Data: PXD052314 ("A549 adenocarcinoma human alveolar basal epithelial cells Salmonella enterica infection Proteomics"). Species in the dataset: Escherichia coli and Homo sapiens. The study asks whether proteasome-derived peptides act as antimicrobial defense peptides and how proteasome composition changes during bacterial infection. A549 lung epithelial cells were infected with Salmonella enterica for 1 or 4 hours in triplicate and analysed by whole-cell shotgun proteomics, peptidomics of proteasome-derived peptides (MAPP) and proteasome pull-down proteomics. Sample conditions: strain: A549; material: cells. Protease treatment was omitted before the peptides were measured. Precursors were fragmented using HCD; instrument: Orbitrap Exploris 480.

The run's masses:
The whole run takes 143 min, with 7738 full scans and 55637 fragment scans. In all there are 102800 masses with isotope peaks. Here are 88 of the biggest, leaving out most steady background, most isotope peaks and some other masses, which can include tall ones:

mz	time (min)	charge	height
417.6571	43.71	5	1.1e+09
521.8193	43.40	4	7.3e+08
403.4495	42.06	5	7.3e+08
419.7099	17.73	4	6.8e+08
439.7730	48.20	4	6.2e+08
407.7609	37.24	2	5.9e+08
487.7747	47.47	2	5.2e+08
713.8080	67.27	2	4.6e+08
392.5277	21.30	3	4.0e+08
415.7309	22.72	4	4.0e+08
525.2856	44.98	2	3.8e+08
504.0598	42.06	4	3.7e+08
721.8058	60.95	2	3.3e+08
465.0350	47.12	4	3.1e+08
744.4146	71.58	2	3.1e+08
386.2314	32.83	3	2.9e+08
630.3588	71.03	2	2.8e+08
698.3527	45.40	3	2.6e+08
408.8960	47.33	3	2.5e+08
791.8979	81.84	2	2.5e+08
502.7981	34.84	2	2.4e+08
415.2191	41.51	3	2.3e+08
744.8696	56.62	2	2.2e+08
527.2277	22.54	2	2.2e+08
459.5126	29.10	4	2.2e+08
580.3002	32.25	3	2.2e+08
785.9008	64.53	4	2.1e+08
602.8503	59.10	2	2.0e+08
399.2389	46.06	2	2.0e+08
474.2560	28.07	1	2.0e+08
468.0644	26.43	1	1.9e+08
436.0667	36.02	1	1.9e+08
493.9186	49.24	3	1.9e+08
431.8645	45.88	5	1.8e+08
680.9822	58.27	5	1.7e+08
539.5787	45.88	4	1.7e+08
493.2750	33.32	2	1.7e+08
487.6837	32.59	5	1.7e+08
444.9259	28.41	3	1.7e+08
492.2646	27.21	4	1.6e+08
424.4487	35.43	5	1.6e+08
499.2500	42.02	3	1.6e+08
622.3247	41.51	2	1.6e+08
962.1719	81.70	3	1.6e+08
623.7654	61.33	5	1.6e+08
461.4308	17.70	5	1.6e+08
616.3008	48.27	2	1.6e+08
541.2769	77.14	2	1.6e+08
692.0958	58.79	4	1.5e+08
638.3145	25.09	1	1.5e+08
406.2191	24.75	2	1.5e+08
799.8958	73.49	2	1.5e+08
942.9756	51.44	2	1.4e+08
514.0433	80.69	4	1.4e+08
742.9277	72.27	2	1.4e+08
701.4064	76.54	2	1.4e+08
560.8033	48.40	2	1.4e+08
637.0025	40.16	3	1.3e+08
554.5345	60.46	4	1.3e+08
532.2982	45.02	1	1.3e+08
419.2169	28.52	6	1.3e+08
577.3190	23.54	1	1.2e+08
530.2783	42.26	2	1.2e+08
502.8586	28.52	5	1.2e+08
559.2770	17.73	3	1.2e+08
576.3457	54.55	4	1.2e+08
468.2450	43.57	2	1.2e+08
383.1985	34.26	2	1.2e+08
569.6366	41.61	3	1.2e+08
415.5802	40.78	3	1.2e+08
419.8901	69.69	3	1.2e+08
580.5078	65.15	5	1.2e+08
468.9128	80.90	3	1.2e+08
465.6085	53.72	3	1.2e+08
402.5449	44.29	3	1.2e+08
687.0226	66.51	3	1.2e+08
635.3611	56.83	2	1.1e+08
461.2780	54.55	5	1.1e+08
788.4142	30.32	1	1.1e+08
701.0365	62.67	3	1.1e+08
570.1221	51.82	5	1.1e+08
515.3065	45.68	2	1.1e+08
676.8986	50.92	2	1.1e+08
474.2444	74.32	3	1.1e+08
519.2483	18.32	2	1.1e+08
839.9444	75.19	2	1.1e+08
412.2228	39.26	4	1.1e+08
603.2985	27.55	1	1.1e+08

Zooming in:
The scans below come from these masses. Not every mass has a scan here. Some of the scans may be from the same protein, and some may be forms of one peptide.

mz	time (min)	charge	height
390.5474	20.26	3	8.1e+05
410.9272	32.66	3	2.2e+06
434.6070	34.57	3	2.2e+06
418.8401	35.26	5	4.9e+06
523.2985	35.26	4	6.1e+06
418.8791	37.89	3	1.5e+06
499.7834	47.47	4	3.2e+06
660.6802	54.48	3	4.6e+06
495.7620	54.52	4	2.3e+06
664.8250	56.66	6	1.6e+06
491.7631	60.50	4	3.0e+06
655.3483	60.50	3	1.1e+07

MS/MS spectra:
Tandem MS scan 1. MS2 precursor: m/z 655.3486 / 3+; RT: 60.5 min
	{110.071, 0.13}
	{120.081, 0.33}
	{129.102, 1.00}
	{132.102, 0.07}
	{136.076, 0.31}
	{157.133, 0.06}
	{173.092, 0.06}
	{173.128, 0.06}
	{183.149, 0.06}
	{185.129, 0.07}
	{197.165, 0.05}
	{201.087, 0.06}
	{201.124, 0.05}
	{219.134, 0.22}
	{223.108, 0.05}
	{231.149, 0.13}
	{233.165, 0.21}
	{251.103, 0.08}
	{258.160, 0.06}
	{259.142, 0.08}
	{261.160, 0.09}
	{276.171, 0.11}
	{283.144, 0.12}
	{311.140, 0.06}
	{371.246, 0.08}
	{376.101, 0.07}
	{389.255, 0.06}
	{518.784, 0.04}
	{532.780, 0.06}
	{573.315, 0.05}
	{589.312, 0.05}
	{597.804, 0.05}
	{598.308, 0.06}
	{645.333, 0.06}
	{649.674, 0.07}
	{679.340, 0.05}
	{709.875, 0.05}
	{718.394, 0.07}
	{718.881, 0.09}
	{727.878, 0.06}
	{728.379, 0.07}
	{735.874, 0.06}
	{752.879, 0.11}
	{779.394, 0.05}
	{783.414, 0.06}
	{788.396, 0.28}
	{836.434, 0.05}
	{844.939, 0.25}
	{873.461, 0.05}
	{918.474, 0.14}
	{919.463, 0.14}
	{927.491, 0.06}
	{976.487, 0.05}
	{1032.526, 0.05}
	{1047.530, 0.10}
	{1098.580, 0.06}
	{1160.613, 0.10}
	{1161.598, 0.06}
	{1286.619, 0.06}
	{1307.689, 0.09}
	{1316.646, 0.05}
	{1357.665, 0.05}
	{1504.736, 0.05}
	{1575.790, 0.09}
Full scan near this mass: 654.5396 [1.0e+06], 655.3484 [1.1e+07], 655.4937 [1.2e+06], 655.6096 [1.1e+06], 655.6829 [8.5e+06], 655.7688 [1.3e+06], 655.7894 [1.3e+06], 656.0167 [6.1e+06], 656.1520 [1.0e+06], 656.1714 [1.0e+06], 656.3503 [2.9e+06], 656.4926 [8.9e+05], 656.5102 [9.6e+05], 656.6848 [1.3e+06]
Top candidate: KFIASTGMDRSLKFYSL - high, 99%
Source protein: Pre-mRNA-processing factor 19 (PRPF19, Q9UMS4)
Explained peaks: 120.08 (immonium F), 132.10 (y_1), 136.08 (immonium Y), 157.13 (int. IA-CO), 185.13 (int. IA), 201.12 (y_2-H2O), 219.13 (y_2), 223.11 (int. YS-CO), 233.17 (int. FI-CO), 251.10 (int. YS), 258.16 (b_2-H2O), 259.14 (b_2-NH3), 261.16 (int. FI), 276.17 (b_2), 283.14 (int. FY-CO), 311.14 (int. FY), 371.25 (b_3-H2O), 389.26 (b_3), 597.80 (b_11++), 598.31 (b_11++ M+1), 645.33 (b_12-H2O++), 649.67 (prec-NH3+++), 709.88 (b_13-NH3++), 718.39 (b_13++), 752.88 (y_13++), 779.39 (y_14-H2O++), 783.41 (b_14-NH3++), 788.40 (y_14++), 836.43 (b_8), 844.94 (y_15++), 873.46 (b_15++), 918.47 (y_16++), 1307.69 (b_12), 1504.74 (y_13), 1575.79 (y_14)

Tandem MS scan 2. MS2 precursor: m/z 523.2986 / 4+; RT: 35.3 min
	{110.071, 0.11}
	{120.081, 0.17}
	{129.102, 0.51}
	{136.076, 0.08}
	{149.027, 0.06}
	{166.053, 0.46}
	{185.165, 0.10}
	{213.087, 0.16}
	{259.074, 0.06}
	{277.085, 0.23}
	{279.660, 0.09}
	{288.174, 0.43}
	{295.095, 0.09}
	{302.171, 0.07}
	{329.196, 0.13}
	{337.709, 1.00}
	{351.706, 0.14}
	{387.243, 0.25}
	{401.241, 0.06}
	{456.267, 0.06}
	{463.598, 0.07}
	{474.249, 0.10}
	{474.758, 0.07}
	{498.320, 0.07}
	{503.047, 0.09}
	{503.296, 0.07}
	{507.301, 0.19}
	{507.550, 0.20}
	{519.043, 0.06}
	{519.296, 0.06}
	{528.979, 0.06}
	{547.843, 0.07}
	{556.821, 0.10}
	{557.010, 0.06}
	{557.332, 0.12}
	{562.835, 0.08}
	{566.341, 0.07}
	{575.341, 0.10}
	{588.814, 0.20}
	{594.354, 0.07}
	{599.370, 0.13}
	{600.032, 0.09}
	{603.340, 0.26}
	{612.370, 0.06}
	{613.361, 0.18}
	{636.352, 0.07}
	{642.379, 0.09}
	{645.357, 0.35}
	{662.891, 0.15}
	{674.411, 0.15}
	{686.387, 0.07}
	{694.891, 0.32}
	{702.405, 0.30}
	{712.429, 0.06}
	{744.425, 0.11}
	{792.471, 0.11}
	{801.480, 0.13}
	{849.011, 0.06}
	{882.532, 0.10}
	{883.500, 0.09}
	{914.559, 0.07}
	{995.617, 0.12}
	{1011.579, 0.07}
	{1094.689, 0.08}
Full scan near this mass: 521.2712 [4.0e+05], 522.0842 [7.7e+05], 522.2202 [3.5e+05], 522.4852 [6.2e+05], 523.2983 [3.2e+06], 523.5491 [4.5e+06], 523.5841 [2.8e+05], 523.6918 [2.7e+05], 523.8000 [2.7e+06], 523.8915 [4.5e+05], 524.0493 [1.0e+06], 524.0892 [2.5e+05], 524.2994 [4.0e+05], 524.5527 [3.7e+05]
Top candidate: RKNGFVVLKGRPCKIVEM(ox) - high, 99%
Source protein: Eukaryotic translation initiation factor 5A-1 (EIF5A, P63241) (or a close relative)
Explained peaks: 120.08 (immonium F), 166.05 (y_1), 277.09 (y_2-H2O), 295.10 (y_2), 302.17 (b_5++), 351.71 (b_6++), 401.24 (b_7++), 456.27 (b_4), 463.60 (y_12+++), 507.30 (prec-CH4SO++++), 507.55 (prec-CH4SO++++ M+1), 519.04 (prec-NH3++++), 519.30 (prec-NH3++++ M+1), 566.34 (b_15+++), 575.34 (a_5), 588.81 (y_10++), 599.37 (b_16+++), 603.34 (b_5), 613.36 (y_11-CH4SO++), 636.35 (y_11-H2O++), 642.38 (b_17+++), 645.36 (y_11++), 662.89 (y_12-CH4SO++), 674.41 (a_6), 686.39 (y_12-NH3++), 694.89 (y_12++), 702.41 (b_6), 712.43 (y_13-CH4SO++), 744.43 (y_13++), 792.47 (b_14++), 801.48 (b_7), 849.01 (b_15++), 914.56 (b_8)

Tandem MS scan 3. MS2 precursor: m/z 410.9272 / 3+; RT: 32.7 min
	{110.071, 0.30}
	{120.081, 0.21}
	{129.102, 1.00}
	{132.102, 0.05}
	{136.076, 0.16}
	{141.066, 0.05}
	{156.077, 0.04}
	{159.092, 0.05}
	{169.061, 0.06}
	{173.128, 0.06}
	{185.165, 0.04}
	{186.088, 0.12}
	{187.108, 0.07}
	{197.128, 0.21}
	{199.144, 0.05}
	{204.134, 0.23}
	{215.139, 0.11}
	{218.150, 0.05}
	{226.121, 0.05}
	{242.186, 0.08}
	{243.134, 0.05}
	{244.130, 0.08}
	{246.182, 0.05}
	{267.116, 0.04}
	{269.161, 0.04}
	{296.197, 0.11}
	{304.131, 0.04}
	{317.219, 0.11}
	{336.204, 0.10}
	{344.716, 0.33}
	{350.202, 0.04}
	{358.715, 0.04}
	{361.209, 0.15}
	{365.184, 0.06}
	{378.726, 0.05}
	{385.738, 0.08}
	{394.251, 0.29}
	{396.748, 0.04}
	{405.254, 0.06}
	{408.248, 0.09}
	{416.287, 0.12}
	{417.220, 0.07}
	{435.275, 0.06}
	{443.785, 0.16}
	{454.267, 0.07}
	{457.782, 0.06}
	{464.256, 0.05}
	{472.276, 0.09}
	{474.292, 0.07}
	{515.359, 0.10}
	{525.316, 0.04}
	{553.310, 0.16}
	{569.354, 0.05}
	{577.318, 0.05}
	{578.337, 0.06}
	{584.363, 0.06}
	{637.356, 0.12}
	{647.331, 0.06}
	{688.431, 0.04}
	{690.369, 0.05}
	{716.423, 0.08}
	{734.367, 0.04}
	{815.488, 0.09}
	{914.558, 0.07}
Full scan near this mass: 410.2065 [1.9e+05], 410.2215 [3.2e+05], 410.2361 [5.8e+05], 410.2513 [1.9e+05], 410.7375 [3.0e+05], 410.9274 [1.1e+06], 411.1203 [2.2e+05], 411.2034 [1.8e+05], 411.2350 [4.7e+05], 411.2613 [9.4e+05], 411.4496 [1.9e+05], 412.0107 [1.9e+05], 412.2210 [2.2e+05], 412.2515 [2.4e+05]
Top candidate: LRKNGFVVLKG - high, 99%
Source protein: Eukaryotic translation initiation factor 5A-1 (EIF5A, P63241) (or a close relative)
Explained peaks: 120.08 (immonium F), 187.11 (y_2-NH3), 204.13 (y_2), 317.22 (y_3), 350.20 (b_6-NH3++), 358.72 (b_6++), 405.25 (prec-NH3+++), 408.25 (b_7++), 416.29 (y_4), 457.78 (b_8++), 515.36 (y_5), 569.35 (b_5), 716.42 (b_6), 815.49 (b_7), 914.56 (b_8)

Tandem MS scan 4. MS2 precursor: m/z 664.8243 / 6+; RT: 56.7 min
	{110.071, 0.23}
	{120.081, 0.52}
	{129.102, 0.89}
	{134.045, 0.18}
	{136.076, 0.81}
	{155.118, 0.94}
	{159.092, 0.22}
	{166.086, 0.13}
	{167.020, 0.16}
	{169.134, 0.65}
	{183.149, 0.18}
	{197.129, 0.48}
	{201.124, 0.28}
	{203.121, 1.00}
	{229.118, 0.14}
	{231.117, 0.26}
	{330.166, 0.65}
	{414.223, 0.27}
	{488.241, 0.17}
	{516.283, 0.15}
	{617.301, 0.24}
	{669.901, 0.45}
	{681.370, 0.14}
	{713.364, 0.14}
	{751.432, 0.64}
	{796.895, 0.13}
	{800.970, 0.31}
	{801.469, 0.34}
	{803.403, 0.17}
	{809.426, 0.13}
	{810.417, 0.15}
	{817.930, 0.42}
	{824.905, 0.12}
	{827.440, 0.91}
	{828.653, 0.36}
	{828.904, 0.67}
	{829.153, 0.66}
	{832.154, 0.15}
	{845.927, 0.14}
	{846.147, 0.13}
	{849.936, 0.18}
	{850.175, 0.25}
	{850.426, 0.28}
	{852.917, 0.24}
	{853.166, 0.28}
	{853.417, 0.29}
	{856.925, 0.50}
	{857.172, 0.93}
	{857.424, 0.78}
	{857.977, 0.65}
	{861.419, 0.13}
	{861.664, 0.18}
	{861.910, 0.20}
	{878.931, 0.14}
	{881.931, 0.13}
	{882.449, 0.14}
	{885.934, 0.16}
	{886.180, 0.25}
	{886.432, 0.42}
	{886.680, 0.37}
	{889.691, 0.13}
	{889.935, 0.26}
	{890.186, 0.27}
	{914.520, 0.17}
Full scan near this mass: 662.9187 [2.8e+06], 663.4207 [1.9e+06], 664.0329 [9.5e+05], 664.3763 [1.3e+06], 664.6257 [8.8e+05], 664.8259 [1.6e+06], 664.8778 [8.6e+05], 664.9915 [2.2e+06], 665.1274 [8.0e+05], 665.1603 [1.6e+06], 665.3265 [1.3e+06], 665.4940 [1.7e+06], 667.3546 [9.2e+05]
Top candidate: not identified

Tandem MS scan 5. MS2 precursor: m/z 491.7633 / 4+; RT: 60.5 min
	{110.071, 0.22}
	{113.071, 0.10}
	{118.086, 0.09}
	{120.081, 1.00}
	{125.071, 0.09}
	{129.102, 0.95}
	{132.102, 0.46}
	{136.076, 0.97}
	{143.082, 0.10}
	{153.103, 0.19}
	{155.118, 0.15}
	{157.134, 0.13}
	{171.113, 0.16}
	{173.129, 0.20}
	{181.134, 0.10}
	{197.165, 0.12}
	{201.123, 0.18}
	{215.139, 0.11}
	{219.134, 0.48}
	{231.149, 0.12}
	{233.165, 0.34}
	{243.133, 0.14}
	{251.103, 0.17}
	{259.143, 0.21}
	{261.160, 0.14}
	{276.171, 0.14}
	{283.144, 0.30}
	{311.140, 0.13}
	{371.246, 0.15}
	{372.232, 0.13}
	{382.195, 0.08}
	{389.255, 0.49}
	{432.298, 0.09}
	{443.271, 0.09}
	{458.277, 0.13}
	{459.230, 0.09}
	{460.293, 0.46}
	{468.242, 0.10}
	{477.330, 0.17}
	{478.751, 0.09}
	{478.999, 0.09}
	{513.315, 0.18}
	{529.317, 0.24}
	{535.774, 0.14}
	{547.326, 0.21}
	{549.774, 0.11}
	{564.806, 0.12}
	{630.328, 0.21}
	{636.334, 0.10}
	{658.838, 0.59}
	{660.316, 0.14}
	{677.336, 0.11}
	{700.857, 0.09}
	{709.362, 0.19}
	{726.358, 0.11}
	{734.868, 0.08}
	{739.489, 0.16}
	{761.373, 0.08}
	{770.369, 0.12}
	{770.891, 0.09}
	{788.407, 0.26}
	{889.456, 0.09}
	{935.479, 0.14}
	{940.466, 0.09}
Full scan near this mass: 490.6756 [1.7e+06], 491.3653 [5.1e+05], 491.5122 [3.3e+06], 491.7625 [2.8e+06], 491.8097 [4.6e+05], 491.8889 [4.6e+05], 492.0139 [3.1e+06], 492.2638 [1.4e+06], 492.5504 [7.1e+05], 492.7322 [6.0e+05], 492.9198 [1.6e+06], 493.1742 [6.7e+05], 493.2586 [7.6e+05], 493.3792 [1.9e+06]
Same neutral mass as scan 1, in a different charge state and at about the same time. The peaks in common include that scan's b_2, b_3, y_1 and y_2.
Top candidate: KFIASTGMDRSLKFYSL - high, 99%
Source protein: Pre-mRNA-processing factor 19 (PRPF19, Q9UMS4)
Explained peaks: 120.08 (immonium F), 132.10 (y_1), 136.08 (immonium Y), 201.12 (y_2-H2O), 219.13 (y_2), 233.17 (int. FI-CO), 251.10 (int. YS), 259.14 (b_2-NH3), 261.16 (int. FI), 276.17 (b_2), 283.14 (int. FY-CO), 311.14 (int. FY), 371.25 (b_3-H2O), 372.23 (b_3-NH3), 382.20 (y_3), 389.26 (b_3), 432.30 (a_4), 443.27 (b_4-NH3), 460.29 (b_4), 529.32 (b_5-H2O), 547.33 (b_5), 564.81 (y_9++), 630.33 (y_10++), 658.84 (y_11++), 709.36 (y_12++)

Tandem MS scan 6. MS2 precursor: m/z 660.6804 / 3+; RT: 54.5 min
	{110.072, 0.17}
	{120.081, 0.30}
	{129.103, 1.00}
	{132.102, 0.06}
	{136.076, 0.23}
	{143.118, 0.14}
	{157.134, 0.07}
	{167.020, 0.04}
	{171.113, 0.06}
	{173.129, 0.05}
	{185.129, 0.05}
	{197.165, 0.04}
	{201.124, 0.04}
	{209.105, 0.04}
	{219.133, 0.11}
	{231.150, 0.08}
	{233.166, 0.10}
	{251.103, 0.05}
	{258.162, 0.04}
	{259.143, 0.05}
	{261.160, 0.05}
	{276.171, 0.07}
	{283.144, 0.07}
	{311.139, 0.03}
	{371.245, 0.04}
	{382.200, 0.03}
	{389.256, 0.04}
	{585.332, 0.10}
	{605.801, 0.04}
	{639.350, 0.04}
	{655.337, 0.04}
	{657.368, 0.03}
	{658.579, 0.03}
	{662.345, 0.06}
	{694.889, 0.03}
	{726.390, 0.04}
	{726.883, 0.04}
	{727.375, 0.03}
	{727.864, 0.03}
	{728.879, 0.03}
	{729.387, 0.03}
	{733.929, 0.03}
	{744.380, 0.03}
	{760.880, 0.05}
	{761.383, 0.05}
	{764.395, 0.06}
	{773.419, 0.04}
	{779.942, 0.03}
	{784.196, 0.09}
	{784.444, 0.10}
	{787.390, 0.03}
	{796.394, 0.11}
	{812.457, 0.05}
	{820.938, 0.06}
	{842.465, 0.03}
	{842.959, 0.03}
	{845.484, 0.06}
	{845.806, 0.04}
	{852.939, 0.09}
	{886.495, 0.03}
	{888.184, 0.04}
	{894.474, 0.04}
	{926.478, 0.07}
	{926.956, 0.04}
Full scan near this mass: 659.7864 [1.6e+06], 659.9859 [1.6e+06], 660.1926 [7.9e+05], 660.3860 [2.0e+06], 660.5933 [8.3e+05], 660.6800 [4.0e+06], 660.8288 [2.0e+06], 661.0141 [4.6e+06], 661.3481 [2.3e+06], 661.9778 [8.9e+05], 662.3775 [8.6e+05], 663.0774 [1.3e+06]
Against scan 5, the neutral mass is about 16.00 Da heavier. Recurring here: scan 5's b_2, b_3, y_1, y_2 and y_3.
Top candidate: KFIASTGM(ox)DRSLKFYSL - high, 99%
Source protein: Pre-mRNA-processing factor 19 (PRPF19, Q9UMS4)
Explained peaks: 120.08 (immonium F), 132.10 (y_1), 136.08 (immonium Y), 201.12 (y_2-H2O), 219.13 (y_2), 258.16 (b_2-H2O), 259.14 (b_2-NH3), 276.17 (b_2), 371.25 (b_3-H2O), 382.20 (y_3), 389.26 (b_3), 605.80 (b_11++), 639.35 (y_5-H2O), 657.37 (y_5), 662.35 (b_12++), 726.39 (b_13++), 728.88 (y_13-CH4SO++), 729.39 (y_13-CH4SO++ M+1), 760.88 (y_13++), 761.38 (y_13++ M+1), 764.40 (y_14-CH4SO++), 787.39 (y_14-H2O++), 796.39 (y_14++), 820.94 (y_15-CH4SO++), 852.94 (y_15++), 894.47 (y_16-CH4SO++), 926.48 (y_16++)

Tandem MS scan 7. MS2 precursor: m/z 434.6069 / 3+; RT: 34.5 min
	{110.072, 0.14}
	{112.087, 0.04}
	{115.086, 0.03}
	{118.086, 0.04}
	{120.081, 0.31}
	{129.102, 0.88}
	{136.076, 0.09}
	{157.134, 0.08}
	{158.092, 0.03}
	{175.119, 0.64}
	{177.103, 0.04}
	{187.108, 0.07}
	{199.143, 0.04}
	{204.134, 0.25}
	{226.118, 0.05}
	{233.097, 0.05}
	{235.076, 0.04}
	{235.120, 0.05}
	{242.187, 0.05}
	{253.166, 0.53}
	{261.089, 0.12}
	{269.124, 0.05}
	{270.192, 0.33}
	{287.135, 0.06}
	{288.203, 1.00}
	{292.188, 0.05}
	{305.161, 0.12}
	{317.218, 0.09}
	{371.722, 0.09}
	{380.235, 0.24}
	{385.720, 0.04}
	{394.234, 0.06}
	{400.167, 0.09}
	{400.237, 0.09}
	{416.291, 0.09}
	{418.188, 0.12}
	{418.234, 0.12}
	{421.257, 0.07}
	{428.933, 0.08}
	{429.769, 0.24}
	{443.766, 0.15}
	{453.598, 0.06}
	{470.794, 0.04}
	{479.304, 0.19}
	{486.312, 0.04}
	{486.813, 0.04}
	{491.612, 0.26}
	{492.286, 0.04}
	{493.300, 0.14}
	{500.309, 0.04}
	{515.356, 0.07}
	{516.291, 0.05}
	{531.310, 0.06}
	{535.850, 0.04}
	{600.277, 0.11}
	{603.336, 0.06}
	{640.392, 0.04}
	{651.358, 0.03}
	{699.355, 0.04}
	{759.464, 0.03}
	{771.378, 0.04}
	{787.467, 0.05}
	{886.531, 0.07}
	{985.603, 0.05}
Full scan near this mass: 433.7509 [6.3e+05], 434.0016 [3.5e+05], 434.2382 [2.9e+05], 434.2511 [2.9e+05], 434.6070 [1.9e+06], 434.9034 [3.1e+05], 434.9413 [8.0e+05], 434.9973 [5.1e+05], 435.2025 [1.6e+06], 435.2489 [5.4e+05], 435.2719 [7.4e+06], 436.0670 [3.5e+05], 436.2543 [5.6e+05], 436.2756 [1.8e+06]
Against scan 3, this peptide measures about 71.04 Da heavier. The peaks in common include scan 3's y_2, y_3, y_4 and y_5. Moved by the same mass, divided by the ion's charge: that scan's b_5 to 640.39 (b_6 here), b_6 to 787.47 (b_7 here), b_6++ to 394.23 (b_7++ here), b_7 to 886.53 (b_8 here), b_7++ to 443.77 (b_8++ here).
Top candidate: ALRKNGFVVLKG - high, 99%
Source protein: Eukaryotic translation initiation factor 5A-1 (EIF5A, P63241) (or a close relative)
Explained peaks: 112.09 (immonium R-NH3), 120.08 (immonium F), 157.13 (a_2), 187.11 (y_2-NH3), 204.13 (y_2), 292.19 (b_5++), 317.22 (y_3), 385.72 (b_7-NH3++), 394.23 (b_7++), 416.29 (y_4), 428.93 (prec-NH3+++), 443.77 (b_8++), 493.30 (b_9++), 515.36 (y_5), 640.39 (b_6), 759.46 (a_7), 787.47 (b_7), 886.53 (b_8), 985.60 (b_9)

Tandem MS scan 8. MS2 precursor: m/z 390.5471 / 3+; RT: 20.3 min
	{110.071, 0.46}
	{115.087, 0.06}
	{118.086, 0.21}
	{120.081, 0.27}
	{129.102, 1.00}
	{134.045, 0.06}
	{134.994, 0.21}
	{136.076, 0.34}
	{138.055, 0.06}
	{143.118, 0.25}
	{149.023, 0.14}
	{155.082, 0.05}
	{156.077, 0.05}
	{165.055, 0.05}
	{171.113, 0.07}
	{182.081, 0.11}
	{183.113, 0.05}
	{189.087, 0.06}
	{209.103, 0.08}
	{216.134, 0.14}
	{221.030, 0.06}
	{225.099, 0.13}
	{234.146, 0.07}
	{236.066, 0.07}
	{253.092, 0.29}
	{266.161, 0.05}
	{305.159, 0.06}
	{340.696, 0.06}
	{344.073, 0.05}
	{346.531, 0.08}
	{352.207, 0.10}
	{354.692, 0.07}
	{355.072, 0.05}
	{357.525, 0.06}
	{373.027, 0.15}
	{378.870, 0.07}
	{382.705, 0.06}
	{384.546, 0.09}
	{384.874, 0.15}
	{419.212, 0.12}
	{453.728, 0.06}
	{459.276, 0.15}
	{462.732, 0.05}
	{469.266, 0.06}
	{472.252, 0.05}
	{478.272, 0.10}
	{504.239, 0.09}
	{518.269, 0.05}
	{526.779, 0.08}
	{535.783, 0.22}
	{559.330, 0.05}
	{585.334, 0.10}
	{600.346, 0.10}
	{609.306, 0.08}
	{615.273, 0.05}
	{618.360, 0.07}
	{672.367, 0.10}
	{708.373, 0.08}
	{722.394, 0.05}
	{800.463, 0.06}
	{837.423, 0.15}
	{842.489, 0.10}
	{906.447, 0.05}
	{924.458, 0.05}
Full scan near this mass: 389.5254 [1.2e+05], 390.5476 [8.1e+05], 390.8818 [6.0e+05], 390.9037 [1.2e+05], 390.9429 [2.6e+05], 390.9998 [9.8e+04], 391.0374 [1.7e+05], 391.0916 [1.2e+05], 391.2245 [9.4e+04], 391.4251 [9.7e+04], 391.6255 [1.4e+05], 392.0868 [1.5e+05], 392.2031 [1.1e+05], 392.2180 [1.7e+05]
Top candidate: DHSRLVESKV - high, 99%
Source protein: Small COPII coat GTPase SAR1A (SAR1A, Q9NR31)
Explained peaks: 110.07 (immonium H), 118.09 (y_1), 225.10 (a_2), 253.09 (b_2), 305.16 (b_5++), 352.21 (y_9+++), 354.69 (b_6++), 384.55 (prec-H2O+++), 384.87 (prec-NH3+++), 419.21 (b_7++), 453.73 (b_8-H2O++), 459.28 (y_8++), 462.73 (b_8++), 518.27 (b_9-NH3++), 526.78 (b_9++), 609.31 (b_5), 708.37 (b_6), 837.42 (b_7), 906.45 (b_8-H2O), 924.46 (b_8)

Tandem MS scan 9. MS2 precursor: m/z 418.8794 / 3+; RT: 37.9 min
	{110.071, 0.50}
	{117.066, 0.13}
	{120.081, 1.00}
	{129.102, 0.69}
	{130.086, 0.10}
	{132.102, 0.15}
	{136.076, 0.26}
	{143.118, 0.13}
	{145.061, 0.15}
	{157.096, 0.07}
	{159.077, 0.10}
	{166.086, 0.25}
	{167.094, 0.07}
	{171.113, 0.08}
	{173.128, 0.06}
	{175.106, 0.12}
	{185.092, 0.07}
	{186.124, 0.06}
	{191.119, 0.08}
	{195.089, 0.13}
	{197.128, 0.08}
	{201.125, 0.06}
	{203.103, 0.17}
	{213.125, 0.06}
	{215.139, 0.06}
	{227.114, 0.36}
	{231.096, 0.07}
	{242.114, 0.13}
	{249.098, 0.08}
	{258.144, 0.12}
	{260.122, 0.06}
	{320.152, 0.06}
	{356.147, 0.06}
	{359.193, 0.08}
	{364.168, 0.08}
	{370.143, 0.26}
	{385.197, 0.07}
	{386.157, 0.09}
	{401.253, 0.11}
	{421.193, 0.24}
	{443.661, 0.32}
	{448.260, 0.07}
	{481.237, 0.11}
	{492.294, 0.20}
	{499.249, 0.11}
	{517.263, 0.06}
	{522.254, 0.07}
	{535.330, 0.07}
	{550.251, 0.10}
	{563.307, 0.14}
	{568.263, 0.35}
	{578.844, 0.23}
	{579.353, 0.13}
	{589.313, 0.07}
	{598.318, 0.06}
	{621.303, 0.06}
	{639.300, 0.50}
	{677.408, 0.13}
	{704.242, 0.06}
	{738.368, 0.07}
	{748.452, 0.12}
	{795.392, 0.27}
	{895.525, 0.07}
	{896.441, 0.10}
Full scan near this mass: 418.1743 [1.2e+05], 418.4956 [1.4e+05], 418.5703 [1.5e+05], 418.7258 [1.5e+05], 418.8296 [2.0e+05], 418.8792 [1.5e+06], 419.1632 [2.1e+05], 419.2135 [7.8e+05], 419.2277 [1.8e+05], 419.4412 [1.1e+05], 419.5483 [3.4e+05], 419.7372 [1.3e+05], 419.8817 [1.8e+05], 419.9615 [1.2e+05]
Top candidate: SGLTTGVAFGHHA - high, 99%
Source protein: Pre-mRNA-processing factor 19 (PRPF19, Q9UMS4)
Explained peaks: 110.07 (immonium H), 117.07 (a_2), 120.08 (immonium F), 129.10 (int. GV-CO), 143.12 (int. GL-CO), 145.06 (b_2), 157.10 (int. GV), 159.08 (int. TG), 167.09 (int. GH-CO), 171.11 (int. GL), 175.11 (int. TT-CO), 185.09 (int. TT-H2O), 195.09 (int. GH), 197.13 (int. LT-H2O), 203.10 (int. TT), 215.14 (int. LT), 227.11 (y_2), 242.11 (int. TTG-H2O), 258.14 (b_3), 260.12 (int. TTG), 320.15 (y_6++), 359.19 (b_4), 364.17 (y_3), 421.19 (y_4), 499.25 (y_10++), 517.26 (b_6), 568.26 (y_5), 598.32 (b_7-H2O), 639.30 (y_6), 738.37 (y_7), 795.39 (y_8), 896.44 (y_9)

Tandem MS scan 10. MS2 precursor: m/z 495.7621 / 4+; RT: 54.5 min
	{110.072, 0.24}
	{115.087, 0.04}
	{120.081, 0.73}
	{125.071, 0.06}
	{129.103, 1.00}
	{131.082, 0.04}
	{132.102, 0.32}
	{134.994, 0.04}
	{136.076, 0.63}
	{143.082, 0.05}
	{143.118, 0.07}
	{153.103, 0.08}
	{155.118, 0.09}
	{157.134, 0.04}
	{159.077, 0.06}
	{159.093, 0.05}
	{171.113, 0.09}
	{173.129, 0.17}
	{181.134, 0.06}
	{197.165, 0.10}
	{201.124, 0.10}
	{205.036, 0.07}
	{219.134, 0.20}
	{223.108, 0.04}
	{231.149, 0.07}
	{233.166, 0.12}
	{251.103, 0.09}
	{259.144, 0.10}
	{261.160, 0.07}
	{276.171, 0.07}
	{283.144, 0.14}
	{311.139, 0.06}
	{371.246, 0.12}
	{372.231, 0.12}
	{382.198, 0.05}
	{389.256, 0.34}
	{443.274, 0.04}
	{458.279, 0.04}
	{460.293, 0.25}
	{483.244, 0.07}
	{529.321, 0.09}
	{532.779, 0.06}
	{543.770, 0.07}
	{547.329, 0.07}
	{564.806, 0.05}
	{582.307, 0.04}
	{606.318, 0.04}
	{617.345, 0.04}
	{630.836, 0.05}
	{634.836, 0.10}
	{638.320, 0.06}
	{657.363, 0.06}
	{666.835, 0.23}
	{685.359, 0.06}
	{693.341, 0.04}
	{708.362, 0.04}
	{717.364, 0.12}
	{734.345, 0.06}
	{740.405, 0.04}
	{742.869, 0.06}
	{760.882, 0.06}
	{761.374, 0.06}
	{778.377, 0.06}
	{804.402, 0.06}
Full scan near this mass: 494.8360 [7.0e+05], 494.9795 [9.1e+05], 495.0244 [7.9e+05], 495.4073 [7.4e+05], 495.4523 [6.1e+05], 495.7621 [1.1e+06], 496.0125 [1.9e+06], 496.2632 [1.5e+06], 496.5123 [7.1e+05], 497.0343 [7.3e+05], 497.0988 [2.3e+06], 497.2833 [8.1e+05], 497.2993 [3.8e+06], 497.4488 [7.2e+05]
Same neutral mass as scan 6, in a different charge state and at about the same time. The peaks in common include that scan's b_2, b_3, y_1, y_2, y_3, y_5 and y_13++.
Top candidate: KFIASTGM(ox)DRSLKFYSL - high, 99%
Source protein: Pre-mRNA-processing factor 19 (PRPF19, Q9UMS4)
Explained peaks: 120.08 (immonium F), 131.08 (int. AS-CO), 132.10 (y_1), 136.08 (immonium Y), 159.08 (int. AS), 201.12 (y_2-H2O), 219.13 (y_2), 223.11 (int. YS-CO), 233.17 (int. FI-CO), 251.10 (int. YS), 259.14 (b_2-NH3), 261.16 (int. FI), 276.17 (b_2), 283.14 (int. FY-CO), 311.14 (int. FY), 371.25 (b_3-H2O), 372.23 (b_3-NH3), 382.20 (y_3), 389.26 (b_3), 460.29 (b_4), 529.32 (b_5-H2O), 547.33 (b_5), 564.81 (y_9++), 634.84 (y_11-CH4SO++), 638.32 (y_10++), 657.36 (y_5), 666.84 (y_11++), 685.36 (y_12-CH4SO++), 708.36 (y_12-H2O++), 717.36 (y_12++), 760.88 (y_13++)

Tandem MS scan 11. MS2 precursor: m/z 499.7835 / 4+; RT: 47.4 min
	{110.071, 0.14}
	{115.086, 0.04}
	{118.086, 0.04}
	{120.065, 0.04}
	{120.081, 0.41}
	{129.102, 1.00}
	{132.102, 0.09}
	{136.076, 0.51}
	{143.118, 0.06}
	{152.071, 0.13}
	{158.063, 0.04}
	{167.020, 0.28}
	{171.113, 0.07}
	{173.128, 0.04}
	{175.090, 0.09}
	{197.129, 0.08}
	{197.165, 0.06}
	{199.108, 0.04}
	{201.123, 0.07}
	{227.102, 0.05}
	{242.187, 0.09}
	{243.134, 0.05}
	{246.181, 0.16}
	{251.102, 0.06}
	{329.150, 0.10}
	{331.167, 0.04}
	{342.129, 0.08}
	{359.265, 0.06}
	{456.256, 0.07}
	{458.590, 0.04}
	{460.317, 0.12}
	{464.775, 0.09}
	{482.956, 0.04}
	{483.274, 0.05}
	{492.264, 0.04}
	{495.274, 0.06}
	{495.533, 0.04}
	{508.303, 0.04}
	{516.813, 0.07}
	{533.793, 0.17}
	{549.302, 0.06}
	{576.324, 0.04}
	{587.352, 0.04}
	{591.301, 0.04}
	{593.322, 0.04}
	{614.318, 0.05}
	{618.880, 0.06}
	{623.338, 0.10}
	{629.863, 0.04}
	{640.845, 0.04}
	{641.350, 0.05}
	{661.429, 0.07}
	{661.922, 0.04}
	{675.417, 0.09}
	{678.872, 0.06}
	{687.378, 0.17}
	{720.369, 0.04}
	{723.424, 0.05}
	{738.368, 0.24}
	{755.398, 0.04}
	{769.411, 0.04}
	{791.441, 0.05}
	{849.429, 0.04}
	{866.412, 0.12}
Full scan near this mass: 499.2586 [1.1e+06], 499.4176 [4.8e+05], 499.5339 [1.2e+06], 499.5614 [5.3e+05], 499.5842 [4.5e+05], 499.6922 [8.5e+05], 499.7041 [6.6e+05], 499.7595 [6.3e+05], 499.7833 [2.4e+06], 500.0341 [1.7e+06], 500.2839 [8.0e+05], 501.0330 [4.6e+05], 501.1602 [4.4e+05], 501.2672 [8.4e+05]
Top candidate: KLGGKGYKLSPEDYTLKV - high, 99%
Source protein: Cathepsin D (CTSD, P07339)
Explained peaks: 118.09 (y_1), 136.08 (immonium Y), 242.19 (b_2), 246.18 (y_2), 342.13 (int. PED), 359.27 (y_3), 458.59 (b_13+++), 460.32 (y_4), 495.27 (prec-H2O++++), 495.53 (prec-NH3++++), 508.30 (b_10-NH3++), 516.81 (b_10++), 623.34 (y_17+++), 629.86 (b_12++), 678.87 (b_13-NH3++), 687.38 (b_13++), 849.43 (y_7-H2O)

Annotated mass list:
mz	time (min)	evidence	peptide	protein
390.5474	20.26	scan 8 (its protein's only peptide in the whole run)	DHSRLVESKV	SAR1A (rests on one peptide)
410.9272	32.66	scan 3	LRKNGFVVLKG	EIF5A (or a close relative)
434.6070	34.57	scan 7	ALRKNGFVVLKG	EIF5A (or a close relative)
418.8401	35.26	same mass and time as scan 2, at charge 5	RKNGFVVLKGRPCKIVEM(ox)	EIF5A (or a close relative)
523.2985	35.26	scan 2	RKNGFVVLKGRPCKIVEM(ox)	EIF5A (or a close relative)
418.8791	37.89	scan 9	SGLTTGVAFGHHA	PRPF19
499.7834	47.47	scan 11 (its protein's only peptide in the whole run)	KLGGKGYKLSPEDYTLKV	CTSD (rests on one peptide)
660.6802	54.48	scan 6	KFIASTGM(ox)DRSLKFYSL	PRPF19
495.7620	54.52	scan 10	KFIASTGM(ox)DRSLKFYSL	PRPF19
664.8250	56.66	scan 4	no label	-
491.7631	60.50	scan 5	KFIASTGMDRSLKFYSL	PRPF19
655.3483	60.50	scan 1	KFIASTGMDRSLKFYSL	PRPF19

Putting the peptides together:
- Scans 1, 5, 6, 9 and 10: 2 peptides of Pre-mRNA-processing factor 19 (PRPF19, Q9UMS4). These scans cover residues 475-504 of its 504 residues.
- Scans 2, 3 and 7: 3 peptides of Eukaryotic translation initiation factor 5A-1 (EIF5A, P63241). These scans cover residues 24-43 of its 154 residues. Each could also come from a close relative.